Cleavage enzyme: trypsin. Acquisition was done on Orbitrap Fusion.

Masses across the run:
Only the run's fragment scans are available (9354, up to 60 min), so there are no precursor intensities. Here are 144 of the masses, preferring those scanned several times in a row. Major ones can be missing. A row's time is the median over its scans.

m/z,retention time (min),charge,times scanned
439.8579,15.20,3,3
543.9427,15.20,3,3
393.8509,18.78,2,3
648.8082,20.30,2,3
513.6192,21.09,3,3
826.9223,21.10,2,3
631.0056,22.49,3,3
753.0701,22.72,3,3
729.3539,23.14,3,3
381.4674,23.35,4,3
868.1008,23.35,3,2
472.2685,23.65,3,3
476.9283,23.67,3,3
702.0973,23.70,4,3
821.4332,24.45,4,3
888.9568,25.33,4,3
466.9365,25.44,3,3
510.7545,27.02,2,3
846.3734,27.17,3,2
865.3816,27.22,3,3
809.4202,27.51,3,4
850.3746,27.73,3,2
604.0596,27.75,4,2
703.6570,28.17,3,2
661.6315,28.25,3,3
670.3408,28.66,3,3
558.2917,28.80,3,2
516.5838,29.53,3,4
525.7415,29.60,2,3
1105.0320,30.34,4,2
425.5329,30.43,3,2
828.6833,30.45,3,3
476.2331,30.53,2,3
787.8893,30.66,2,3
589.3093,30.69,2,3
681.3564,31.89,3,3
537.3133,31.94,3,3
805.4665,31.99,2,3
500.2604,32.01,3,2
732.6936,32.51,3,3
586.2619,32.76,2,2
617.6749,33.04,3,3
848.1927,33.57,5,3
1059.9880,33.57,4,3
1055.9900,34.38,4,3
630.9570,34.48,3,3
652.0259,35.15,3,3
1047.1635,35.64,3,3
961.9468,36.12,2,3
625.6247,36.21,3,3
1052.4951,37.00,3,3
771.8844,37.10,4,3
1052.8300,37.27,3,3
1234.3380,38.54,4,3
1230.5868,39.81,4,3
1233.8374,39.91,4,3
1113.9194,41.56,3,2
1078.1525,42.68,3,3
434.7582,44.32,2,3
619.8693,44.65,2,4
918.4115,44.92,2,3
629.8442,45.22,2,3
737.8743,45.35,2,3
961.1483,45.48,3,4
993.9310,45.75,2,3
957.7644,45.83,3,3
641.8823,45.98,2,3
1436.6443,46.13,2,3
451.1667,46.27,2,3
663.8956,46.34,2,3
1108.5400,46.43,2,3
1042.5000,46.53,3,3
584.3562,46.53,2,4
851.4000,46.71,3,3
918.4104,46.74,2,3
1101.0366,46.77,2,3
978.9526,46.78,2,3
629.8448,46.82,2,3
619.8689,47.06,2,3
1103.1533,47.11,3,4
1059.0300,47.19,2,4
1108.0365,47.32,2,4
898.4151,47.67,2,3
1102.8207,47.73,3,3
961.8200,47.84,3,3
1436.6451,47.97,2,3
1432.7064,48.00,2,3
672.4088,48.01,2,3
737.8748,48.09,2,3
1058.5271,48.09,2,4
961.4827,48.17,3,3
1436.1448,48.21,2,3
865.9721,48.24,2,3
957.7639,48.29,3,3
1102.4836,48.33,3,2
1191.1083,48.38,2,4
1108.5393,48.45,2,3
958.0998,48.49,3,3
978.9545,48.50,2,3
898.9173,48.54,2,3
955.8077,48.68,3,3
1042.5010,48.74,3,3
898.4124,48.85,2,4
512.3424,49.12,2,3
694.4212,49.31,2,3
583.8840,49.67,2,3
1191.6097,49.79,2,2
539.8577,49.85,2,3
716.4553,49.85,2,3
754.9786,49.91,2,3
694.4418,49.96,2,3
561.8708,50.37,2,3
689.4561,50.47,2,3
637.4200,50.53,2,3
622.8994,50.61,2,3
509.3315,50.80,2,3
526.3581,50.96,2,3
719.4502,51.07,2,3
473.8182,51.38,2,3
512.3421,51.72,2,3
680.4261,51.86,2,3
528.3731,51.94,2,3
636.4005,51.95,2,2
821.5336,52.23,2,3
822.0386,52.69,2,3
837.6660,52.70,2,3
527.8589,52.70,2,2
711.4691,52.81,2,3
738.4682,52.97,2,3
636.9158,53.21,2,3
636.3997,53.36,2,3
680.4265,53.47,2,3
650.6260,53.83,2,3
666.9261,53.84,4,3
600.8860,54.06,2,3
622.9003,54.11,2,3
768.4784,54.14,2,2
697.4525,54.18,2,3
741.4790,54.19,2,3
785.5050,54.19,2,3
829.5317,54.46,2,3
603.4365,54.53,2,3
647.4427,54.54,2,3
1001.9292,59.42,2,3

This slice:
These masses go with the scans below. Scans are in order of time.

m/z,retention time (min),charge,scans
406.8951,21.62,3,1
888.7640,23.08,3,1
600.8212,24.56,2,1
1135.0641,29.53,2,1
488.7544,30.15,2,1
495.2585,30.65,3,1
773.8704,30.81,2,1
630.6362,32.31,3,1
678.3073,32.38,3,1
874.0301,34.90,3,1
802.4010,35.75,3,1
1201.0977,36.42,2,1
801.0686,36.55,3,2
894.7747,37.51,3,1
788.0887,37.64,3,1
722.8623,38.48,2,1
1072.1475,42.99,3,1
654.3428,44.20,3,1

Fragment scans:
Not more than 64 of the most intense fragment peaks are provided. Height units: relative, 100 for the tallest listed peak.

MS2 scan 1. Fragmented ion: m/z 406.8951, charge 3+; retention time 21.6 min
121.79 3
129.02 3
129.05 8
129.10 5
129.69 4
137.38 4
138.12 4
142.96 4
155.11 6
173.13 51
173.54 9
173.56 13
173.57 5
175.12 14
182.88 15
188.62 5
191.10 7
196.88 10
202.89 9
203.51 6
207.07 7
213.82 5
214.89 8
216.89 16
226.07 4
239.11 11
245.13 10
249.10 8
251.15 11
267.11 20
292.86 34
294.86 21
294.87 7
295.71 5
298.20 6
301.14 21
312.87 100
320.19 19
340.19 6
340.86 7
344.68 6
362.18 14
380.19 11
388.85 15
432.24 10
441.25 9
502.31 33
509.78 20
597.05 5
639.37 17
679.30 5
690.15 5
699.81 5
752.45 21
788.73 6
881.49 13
Potential peptides:
#1 SLHELHAQKR: secure, 99%
Fragment annotation: {"173.13": "a2+", "175.12": "y1+", "320.19": "y5++", "340.19": "y8+++", "362.18": "int LHE-H2O", "380.19": "int LHE", "432.24": "y7-H2O++", "441.25": "y7++", "502.31": "y4+", "509.78": "y8++", "639.37": "y5+", "752.45": "y6+", "881.49": "y7+"}

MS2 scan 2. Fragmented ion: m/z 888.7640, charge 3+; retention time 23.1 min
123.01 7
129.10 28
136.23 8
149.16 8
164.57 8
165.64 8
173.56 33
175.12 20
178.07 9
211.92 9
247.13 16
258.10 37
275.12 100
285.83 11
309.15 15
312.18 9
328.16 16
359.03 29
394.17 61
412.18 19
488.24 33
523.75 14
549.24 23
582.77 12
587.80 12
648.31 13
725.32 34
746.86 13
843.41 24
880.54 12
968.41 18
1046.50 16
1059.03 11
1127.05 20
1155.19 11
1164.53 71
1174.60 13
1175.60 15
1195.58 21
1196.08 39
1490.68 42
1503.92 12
Potential peptides:
#1 HHHHVAGAQAKPTQPVQDSGYQDR: probable, 90%
Fragment annotation: {"175.12": "y1+", "247.13": "a2+", "275.12": "b2+", "328.16": "int AGAQ", "394.17": "b3-H2O+", "412.18": "b3+", "488.24": "b9++", "523.75": "b10++", "549.24": "b4+", "582.77": "y10++", "587.80": "b11++", "648.31": "b5+", "725.32": "y6+", "968.41": "y8+", "1046.50": "b10+", "1127.05": "y21++", "1164.53": "y10+", "1174.60": "b11+", "1175.60": "b11+ isotope", "1195.58": "y22++", "1196.08": "y22++ isotope", "1490.68": "y13+"}

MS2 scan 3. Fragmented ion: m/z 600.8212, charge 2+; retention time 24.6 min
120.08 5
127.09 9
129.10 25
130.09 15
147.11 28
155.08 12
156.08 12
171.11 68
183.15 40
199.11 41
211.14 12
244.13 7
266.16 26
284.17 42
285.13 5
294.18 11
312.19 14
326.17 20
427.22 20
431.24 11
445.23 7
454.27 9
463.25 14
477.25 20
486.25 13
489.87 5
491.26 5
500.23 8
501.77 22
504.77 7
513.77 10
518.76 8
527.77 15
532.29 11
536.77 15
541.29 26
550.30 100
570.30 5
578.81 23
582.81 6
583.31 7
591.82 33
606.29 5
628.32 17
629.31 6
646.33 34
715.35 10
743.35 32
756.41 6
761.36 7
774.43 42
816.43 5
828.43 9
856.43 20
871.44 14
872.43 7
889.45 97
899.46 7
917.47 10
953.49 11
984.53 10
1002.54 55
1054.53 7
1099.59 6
Potential peptides:
#1 TPIDKNTFHK: secure, 99%
Fragment annotation: {"120.08": "imm. F", "129.10": "y1-H2O+", "130.09": "y1-NH3+", "147.11": "y1+", "171.11": "a2+", "183.15": "int PI-CO", "199.11": "b2+", "211.14": "int PI", "244.13": "int DK", "266.16": "y2-H2O+", "284.17": "y2+", "285.13": "int FH", "294.18": "b3-H2O+", "312.19": "b3+", "326.17": "int PID", "427.22": "b4+", "431.24": "y3+", "445.23": "y7++", "454.27": "int PIDK", "491.26": "int KNTF", "500.23": "int NTFH", "501.77": "y8++", "518.76": "b9-H2O++", "527.77": "b9++", "532.29": "y4+", "541.29": "y9-H2O++", "550.30": "y9++", "591.82": "parent-H2O++", "628.32": "y5-H2O+", "629.31": "y5-NH3+", "646.33": "y5+", "756.41": "y6-H2O+", "774.43": "y6+", "871.44": "y7-H2O+", "872.43": "y7-NH3+", "889.45": "y7+", "899.46": "b8-H2O+", "917.47": "b8+", "984.53": "y8-H2O+", "1002.54": "y8+", "1054.53": "b9+", "1099.59": "y9+"}

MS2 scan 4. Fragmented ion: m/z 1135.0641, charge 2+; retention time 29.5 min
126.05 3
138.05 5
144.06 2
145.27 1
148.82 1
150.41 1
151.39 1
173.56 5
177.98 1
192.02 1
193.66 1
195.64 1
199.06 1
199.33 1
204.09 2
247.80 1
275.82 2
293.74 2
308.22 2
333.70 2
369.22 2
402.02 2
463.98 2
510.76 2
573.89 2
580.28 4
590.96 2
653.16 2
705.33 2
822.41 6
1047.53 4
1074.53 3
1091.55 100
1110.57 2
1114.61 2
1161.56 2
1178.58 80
Potential peptides: not identified

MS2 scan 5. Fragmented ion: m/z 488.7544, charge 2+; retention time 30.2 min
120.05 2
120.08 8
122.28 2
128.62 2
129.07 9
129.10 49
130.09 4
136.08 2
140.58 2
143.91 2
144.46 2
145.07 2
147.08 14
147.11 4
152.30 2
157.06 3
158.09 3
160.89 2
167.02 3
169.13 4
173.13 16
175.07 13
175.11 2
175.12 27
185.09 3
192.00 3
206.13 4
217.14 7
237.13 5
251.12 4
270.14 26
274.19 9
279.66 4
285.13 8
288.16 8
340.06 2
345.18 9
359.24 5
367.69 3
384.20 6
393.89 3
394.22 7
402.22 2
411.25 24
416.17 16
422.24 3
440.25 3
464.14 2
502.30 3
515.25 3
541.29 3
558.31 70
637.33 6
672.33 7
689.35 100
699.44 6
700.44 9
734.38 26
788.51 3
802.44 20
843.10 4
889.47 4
Potential peptides:
#1 SSIMFHVR: secure, 99%
Fragment annotation: {"120.08": "imm. F", "147.08": "a2+", "157.06": "b2-H2O+", "158.09": "y1-NH3+", "175.07": "b2+", "175.12": "y1+", "237.13": "int HV", "270.14": "b3-H2O+", "274.19": "y2+", "279.66": "y4++", "285.13": "int FH", "288.16": "b3+", "345.18": "y5++", "384.20": "int FHV", "394.22": "y3-NH3+", "411.25": "y3+", "416.17": "int MFH", "541.29": "y4-NH3+", "558.31": "y4+", "672.33": "y5-NH3+", "689.35": "y5+", "802.44": "y6+", "889.47": "y7+"}

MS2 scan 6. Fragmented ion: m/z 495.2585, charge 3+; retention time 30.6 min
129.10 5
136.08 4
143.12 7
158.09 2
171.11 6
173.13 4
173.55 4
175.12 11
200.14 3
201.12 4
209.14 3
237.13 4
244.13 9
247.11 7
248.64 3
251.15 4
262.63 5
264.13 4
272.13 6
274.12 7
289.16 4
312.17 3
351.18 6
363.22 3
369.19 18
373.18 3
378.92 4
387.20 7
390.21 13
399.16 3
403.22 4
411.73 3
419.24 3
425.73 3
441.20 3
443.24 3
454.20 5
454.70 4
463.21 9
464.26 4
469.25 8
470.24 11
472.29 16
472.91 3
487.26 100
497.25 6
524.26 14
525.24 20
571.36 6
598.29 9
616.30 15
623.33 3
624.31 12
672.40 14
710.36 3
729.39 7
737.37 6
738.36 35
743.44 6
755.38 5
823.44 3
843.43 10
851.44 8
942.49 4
Potential peptides:
#1 QYIHVNIEPTNR: secure, 99%
Fragment annotation: {"136.08": "imm. Y", "158.09": "y1-NH3+", "175.12": "y1+", "209.14": "int HV-CO", "237.13": "int HV", "244.13": "y4++", "251.15": "int IH", "262.63": "b4-H2O++", "264.13": "a2+", "272.13": "y2-NH3+", "274.12": "b2-H2O+", "289.16": "y2+", "312.17": "b5-H2O++", "351.18": "int HVN", "369.19": "b6-H2O++", "373.18": "y3-NH3+", "387.20": "b3-H2O+", "390.21": "y3+", "425.73": "b7-H2O++", "464.26": "int IHVN", "469.25": "y4-H2O+", "470.24": "y4-NH3+", "487.26": "y4+", "524.26": "b4-H2O+", "525.24": "b4-NH3+", "598.29": "y5-H2O+", "616.30": "y5+", "623.33": "b5-H2O+", "624.31": "b5-NH3+", "729.39": "y6+", "737.37": "b6-H2O+", "738.36": "b6-NH3+", "755.38": "b6+", "843.43": "y7+", "851.44": "b7-NH3+", "942.49": "y8+"}

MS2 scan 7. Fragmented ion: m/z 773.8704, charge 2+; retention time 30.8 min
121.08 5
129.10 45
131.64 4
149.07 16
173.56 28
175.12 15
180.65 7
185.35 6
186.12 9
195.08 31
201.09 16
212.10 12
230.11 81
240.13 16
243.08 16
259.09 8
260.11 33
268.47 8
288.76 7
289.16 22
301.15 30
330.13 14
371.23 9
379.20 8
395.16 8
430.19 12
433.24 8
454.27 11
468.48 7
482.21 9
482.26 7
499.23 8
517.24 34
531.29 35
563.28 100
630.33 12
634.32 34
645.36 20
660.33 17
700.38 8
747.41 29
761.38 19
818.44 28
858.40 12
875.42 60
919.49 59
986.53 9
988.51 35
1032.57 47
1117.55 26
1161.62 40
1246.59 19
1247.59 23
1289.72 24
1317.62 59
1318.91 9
Potential peptides:
#1 TQAEEINTELENR: secure, 99%
Fragment annotation: {"175.12": "y1+", "212.10": "b2-H2O+", "230.11": "b2+", "289.16": "y2+", "301.15": "b3+", "330.13": "int AEE", "430.19": "b4+", "531.29": "y4+", "660.33": "y5+", "761.38": "y6+", "858.40": "y7-NH3+", "875.42": "y7+", "988.51": "y8+", "1117.55": "y9+", "1246.59": "y10+", "1247.59": "y10+ isotope", "1317.62": "y11+"}

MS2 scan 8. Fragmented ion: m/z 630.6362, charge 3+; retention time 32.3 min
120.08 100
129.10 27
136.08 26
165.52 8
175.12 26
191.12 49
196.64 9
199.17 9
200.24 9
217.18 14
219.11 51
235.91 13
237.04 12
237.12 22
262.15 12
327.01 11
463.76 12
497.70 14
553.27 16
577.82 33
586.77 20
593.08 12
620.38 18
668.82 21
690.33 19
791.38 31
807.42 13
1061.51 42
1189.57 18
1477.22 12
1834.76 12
Potential peptides:
#1 FAATYFQGNVTHQYSR: secure, 99%
Fragment annotation: {"120.08": "imm. F", "136.08": "imm. Y", "175.12": "y1+", "191.12": "a2+", "219.11": "b2+", "262.15": "y2+", "553.27": "y4+", "586.77": "y10-NH3++", "668.82": "y11++", "690.33": "y5+", "791.38": "y6+", "1061.51": "y9+", "1189.57": "y10+"}

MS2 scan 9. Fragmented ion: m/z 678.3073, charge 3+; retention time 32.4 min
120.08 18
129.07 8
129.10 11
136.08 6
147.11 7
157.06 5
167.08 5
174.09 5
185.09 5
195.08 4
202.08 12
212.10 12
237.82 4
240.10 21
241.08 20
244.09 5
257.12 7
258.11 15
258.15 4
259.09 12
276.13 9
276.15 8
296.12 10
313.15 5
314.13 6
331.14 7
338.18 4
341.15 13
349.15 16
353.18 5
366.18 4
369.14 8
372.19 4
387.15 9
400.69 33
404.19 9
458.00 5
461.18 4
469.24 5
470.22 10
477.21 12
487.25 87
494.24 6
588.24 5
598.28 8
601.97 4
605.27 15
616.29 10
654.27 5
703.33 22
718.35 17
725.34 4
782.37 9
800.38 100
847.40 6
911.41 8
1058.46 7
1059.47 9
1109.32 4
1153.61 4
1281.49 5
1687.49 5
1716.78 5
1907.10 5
Potential peptides:
#1 NSFQQLEQEEPSEPNEK: secure, 99%
Fragment annotation: {"120.08": "imm. F", "129.10": "y1-H2O+", "147.11": "y1+", "167.08": "int PS-H2O", "174.09": "a2+", "185.09": "int PS", "202.08": "b2+", "212.10": "int PN", "240.10": "int EQ-H2O", "241.08": "int EE-H2O", "244.09": "int NE", "257.12": "int QQ", "258.11": "int EQ", "258.15": "y2-H2O+", "259.09": "int EE", "276.13": "int FQ", "276.15": "y2+", "296.12": "int EPS-H2O", "314.13": "int EPS", "331.14": "b3-H2O+", "341.15": "int EPN", "349.15": "b3+", "369.14": "int EQE-H2O", "372.19": "y3-H2O+", "387.15": "int EQE", "400.69": "y7++", "404.19": "int FQQ", "469.24": "y4-H2O+", "470.22": "y4-NH3+", "477.21": "b4+", "487.25": "y4+", "588.24": "b5-NH3+", "598.28": "y5-H2O+", "605.27": "b5+", "616.29": "y5+", "654.27": "int PSEPNE", "703.33": "y6+", "718.35": "b6+", "782.37": "y7-H2O+", "800.38": "y7+", "847.40": "b7+", "911.41": "y8-H2O+", "1058.46": "y9+", "1059.47": "y9+ isotope"}

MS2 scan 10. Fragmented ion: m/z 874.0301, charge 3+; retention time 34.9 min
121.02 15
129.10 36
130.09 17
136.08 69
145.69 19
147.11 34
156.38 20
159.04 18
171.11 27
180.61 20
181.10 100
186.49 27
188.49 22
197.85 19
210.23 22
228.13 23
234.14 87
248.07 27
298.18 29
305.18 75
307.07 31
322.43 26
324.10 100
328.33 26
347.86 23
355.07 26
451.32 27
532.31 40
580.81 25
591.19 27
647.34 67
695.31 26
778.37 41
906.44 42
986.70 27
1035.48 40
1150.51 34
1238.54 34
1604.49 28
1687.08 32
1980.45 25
Potential peptides:
#1 YC[+57.0215]PSIAAGGVSC[+57.0215]C[+57.0215]SDEQMDNLASK: probable, 90%
Fragment annotation: {"129.10": "y1-H2O+", "130.09": "y1-NH3+", "136.08": "imm. Y", "147.11": "y1+", "228.13": "int NL", "234.14": "y2+", "248.07": "int SC[+57.0215]", "298.18": "int PSI", "305.18": "y3+", "324.10": "b2+", "532.31": "y5+", "647.34": "y6+", "778.37": "y7+", "906.44": "y8+", "1035.48": "y9+", "1150.51": "y10+"}

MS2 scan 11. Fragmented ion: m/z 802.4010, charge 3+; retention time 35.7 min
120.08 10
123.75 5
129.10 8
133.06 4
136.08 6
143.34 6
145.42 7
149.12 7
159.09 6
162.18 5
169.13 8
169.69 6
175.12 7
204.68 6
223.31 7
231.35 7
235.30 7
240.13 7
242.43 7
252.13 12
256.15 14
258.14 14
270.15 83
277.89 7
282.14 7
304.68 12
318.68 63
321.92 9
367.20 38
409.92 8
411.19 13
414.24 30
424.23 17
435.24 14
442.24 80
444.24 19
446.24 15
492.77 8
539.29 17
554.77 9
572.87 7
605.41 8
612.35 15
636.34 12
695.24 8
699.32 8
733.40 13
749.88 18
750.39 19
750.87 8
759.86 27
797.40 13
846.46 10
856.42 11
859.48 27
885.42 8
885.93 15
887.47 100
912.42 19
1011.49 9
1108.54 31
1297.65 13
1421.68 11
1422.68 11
Potential peptides:
#1 ERGVPPPPGPPSEPVDW[+3.9949]NFAQK: outside chance, 35%
Fragment annotation: {"120.08": "imm. F", "129.10": "y1-H2O+", "159.09": "imm. W", "252.13": "int PPG", "258.14": "y2-NH3+", "270.15": "b5++", "282.14": "int PPS", "318.68": "b6++", "367.20": "b7++", "411.19": "int PPSE", "414.24": "a4+", "424.23": "b4-H2O+", "435.24": "b9-H2O++", "442.24": "b4+", "444.24": "b9++", "446.24": "int PPPPG", "492.77": "b10++", "539.29": "b5+", "554.77": "y9++", "636.34": "b6+", "733.40": "b7+", "759.86": "y13++", "797.40": "y6+", "859.48": "a9+", "885.42": "y16++", "885.93": "y16++ isotope", "887.47": "b9+", "912.42": "y7+", "1011.49": "y8+", "1108.54": "y9+", "1297.65": "b13+", "1421.68": "y12+", "1422.68": "y12+ isotope"}

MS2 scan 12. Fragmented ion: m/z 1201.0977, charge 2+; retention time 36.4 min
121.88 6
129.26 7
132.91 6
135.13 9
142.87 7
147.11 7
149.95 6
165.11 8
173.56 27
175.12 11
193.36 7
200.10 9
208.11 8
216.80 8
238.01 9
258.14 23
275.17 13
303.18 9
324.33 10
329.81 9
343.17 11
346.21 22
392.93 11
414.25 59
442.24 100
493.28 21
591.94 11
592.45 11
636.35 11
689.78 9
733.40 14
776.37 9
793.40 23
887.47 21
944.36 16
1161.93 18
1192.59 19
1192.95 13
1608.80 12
Potential peptides:
#1 ERGVPPPPGPPSEPVDWNFAQK: probable, 90%
Fragment annotation: {"147.11": "y1+", "200.10": "int AQ", "258.14": "y2-NH3+", "275.17": "y2+", "343.17": "b3+", "346.21": "y3+", "414.25": "a4+", "442.24": "b4+", "493.28": "y4+", "636.35": "b6+", "733.40": "b7+", "776.37": "y6-NH3+", "793.40": "y6+", "887.47": "b9+", "1192.59": "parent-NH3++", "1608.80": "b16+"}

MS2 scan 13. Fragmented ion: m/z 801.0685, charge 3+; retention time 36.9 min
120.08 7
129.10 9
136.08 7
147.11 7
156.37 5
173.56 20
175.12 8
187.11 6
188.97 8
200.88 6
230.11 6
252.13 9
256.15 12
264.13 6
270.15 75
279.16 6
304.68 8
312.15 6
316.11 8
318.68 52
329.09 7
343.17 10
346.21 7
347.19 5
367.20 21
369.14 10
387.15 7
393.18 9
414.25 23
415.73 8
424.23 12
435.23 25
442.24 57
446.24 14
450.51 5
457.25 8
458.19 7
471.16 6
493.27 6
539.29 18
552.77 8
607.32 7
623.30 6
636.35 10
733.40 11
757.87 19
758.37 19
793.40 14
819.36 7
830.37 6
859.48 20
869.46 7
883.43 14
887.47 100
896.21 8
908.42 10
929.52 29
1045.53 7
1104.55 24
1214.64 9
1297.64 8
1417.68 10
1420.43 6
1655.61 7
Same neutral mass as scan 12, in a different charge state and at about the same time. The peaks in common include scan 12's b4+, b6+, b7+, b9+, y1+, y3+, y4+ and y6+.
Potential peptides:
#1 ERGVPPPPGPPSEPVDWNFAQK: secure, 99%
Fragment annotation: {"120.08": "imm. F", "129.10": "y1-H2O+", "147.11": "y1+", "252.13": "int PPG", "270.15": "b5++", "312.15": "int PVD", "318.68": "b6++", "343.17": "b3+", "346.21": "y3+", "367.20": "b7++", "414.25": "a4+", "415.73": "b8++", "424.23": "b4-H2O+", "435.23": "b9-H2O++", "442.24": "b4+", "446.24": "int PPPPG", "493.27": "y4+", "539.29": "b5+", "552.77": "y9++", "607.32": "y5+", "636.35": "b6+", "733.40": "b7+", "757.87": "y13++", "758.37": "y13++ isotope", "793.40": "y6+", "859.48": "a9+", "869.46": "b9-H2O+", "883.43": "y16++", "887.47": "b9+", "908.42": "y7+", "1104.55": "y9+", "1297.64": "b13+", "1417.68": "y12+"}

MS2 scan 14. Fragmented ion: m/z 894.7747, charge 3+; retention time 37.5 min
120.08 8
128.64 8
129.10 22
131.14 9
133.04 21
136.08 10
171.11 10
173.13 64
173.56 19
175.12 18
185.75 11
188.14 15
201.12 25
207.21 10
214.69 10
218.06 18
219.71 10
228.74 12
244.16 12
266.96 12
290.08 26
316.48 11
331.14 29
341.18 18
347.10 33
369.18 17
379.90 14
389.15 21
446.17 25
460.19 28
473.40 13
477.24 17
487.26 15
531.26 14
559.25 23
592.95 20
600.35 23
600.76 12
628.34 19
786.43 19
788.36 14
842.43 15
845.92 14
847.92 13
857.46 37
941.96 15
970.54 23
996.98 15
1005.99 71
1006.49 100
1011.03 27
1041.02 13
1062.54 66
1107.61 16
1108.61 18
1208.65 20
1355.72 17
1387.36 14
Potential peptides:
#1 IGC[+57.0215]EVIGASTDSHFTHLAWINTPR: secure, 99%
Fragment annotation: {"120.08": "imm. F", "133.04": "imm. C(cam)", "171.11": "b2+", "175.12": "y1+", "331.14": "b3+", "347.10": "int GC[+57.0215]E", "389.15": "int C[+57.0215]EV", "446.17": "int GC[+57.0215]EV", "460.19": "b4+", "487.26": "y4+", "531.26": "a5+", "559.25": "b5+", "600.35": "y5+", "786.43": "y6+", "788.36": "b15++", "847.92": "y14++", "857.46": "y7+", "941.96": "y16++", "970.54": "y8+", "996.98": "y18-H2O++", "1005.99": "y18++", "1006.49": "y18++ isotope", "1062.54": "y19++", "1107.61": "y9+", "1108.61": "y9+ isotope", "1208.65": "y10+", "1355.72": "y11+"}

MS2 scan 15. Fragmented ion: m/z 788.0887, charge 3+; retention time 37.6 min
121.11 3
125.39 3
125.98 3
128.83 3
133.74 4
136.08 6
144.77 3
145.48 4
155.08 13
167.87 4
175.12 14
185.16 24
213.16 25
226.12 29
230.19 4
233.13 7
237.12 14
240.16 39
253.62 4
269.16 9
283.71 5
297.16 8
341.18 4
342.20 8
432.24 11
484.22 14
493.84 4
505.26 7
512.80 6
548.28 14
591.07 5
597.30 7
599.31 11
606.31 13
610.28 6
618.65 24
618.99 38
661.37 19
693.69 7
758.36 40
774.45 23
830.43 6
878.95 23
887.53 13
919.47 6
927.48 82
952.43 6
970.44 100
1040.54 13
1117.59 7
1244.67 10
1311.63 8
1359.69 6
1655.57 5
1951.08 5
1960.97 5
Potential peptides:
#1 IVAPGAPPTGAADYGHLLLTNSAR: secure, 99%
Fragment annotation: {"136.08": "imm. Y", "175.12": "y1+", "185.16": "a2+", "213.16": "b2+", "226.12": "int APG", "297.16": "int APGA", "512.80": "y9++", "548.28": "y5+", "661.37": "y6+", "693.69": "y21+++", "774.45": "y7+", "830.43": "y16++", "878.95": "y17++", "887.53": "y8+", "927.48": "y18++", "1244.67": "y11+", "1359.69": "y12+"}

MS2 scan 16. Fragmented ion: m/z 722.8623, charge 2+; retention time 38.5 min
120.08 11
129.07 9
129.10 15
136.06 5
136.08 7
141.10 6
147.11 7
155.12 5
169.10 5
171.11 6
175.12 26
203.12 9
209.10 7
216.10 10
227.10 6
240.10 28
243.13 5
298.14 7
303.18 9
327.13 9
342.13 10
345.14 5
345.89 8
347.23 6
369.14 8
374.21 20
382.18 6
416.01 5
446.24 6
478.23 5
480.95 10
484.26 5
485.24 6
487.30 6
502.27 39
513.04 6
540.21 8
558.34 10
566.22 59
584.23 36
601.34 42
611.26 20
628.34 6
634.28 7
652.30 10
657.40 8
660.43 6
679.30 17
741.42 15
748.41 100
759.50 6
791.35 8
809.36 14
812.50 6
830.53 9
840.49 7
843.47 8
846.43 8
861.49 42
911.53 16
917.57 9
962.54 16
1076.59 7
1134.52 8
Potential peptides:
#1 [-17.0265]-QQENTLFVQAQR: secure, 99%
Fragment annotation: {"120.08": "imm. F", "175.12": "y1+", "216.10": "int NT", "240.10": "b2+", "303.18": "y2+", "327.13": "int ENT-H2O", "345.14": "int ENT", "369.14": "b3+", "374.21": "y3+", "446.24": "int FVQA", "484.26": "y4-H2O+", "485.24": "y4-NH3+", "502.27": "y4+", "566.22": "b5-H2O+", "584.23": "b5+", "601.34": "y5+", "679.30": "b6-H2O+", "748.41": "y6+", "861.49": "y7+", "962.54": "y8+", "1076.59": "y9+"}

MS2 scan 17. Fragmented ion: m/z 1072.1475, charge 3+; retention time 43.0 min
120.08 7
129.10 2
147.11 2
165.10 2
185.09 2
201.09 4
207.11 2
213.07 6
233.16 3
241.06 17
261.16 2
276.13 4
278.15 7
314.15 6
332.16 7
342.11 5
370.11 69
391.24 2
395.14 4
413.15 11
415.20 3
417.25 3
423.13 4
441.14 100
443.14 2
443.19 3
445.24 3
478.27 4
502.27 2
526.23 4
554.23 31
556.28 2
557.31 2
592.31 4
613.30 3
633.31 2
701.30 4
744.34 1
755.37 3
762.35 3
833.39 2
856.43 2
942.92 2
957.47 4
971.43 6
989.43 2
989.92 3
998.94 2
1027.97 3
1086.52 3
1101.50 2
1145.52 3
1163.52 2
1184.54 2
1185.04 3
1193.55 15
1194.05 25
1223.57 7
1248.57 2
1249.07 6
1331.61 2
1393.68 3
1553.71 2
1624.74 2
Potential peptides:
#1 C[+39.9949]PEALFQPSFLGMEAC[+57.0215]GIHETTYNSIMK: favoured, 75%
Fragment annotation: {"120.08": "imm. F", "129.10": "y1-H2O+", "147.11": "y1+", "185.09": "int PS", "201.09": "int EA", "213.07": "a2+", "233.16": "int LF-CO", "241.06": "b2+", "261.16": "int LF", "276.13": "int FQ", "278.15": "y2+", "314.15": "int PSF-H2O", "332.16": "int PSF", "342.11": "a3+", "370.11": "b3+", "391.24": "y3+", "413.15": "a4+", "423.13": "b4-H2O+", "441.14": "b4+", "445.24": "int PSFL", "478.27": "y4+", "502.27": "int PSFLG", "526.23": "a5+", "554.23": "b5+", "592.31": "y5+", "633.31": "int PSFLGM", "701.30": "b6+", "755.37": "y6+", "856.43": "y7+", "942.92": "y16++", "957.47": "y8+", "971.43": "y17++", "1027.97": "y18++", "1086.52": "y9+", "1101.50": "y19++", "1184.54": "y21-H2O++", "1185.04": "y21-NH3++", "1193.55": "y21++", "1194.05": "y21++ isotope", "1223.57": "y10+", "1248.57": "y22-H2O++", "1249.07": "y22-NH3++", "1393.68": "y12+", "1553.71": "y13+", "1624.74": "y14+"}

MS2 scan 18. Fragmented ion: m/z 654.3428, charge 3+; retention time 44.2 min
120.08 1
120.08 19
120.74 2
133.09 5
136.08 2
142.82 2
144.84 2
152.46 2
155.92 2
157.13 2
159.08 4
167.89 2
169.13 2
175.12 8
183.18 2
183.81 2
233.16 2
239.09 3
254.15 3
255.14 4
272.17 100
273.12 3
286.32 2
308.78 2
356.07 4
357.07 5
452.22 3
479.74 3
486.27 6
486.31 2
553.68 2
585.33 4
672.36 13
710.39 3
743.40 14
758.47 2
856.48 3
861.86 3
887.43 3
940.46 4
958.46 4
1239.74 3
Potential peptides:
#1 TGNPVMSTVAFLASVVDPR: secure, 99%
Fragment annotation: {"120.08": "imm. F", "159.08": "b2+", "175.12": "y1+", "255.14": "y2-NH3+", "272.17": "y2+", "273.12": "b3+", "452.22": "b5-NH3+", "486.27": "y4+", "585.33": "y5+", "672.36": "y6+", "743.40": "y7+", "856.48": "y8+", "887.43": "b9+", "940.46": "b10-H2O+", "958.46": "b10+"}

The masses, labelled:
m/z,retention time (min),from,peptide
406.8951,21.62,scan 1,SLHELHAQKR
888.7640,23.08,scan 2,HHHHVAGAQAKPTQPVQDSGYQDR
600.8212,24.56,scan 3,TPIDKNTFHK
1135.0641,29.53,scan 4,no label
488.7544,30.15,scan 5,SSIMFHVR
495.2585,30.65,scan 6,QYIHVNIEPTNR
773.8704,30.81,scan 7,TQAEEINTELENR
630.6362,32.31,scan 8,FAATYFQGNVTHQYSR
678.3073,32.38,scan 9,NSFQQLEQEEPSEPNEK
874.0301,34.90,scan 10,YC[+57.0215]PSIAAGGVSC[+57.0215]C[+57.0215]SDEQMDNLASK
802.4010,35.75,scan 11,ERGVPPPPGPPSEPVDW[+3.9949]NFAQK (only a guess)
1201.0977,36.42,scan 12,ERGVPPPPGPPSEPVDWNFAQK
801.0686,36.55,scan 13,ERGVPPPPGPPSEPVDWNFAQK
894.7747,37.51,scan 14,IGC[+57.0215]EVIGASTDSHFTHLAWINTPR
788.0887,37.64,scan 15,IVAPGAPPTGAADYGHLLLTNSAR
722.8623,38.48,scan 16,[-17.0265]-QQENTLFVQAQR
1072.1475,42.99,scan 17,C[+39.9949]PEALFQPSFLGMEAC[+57.0215]GIHETTYNSIMK (uncertain)
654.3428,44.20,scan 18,TGNPVMSTVAFLASVVDPR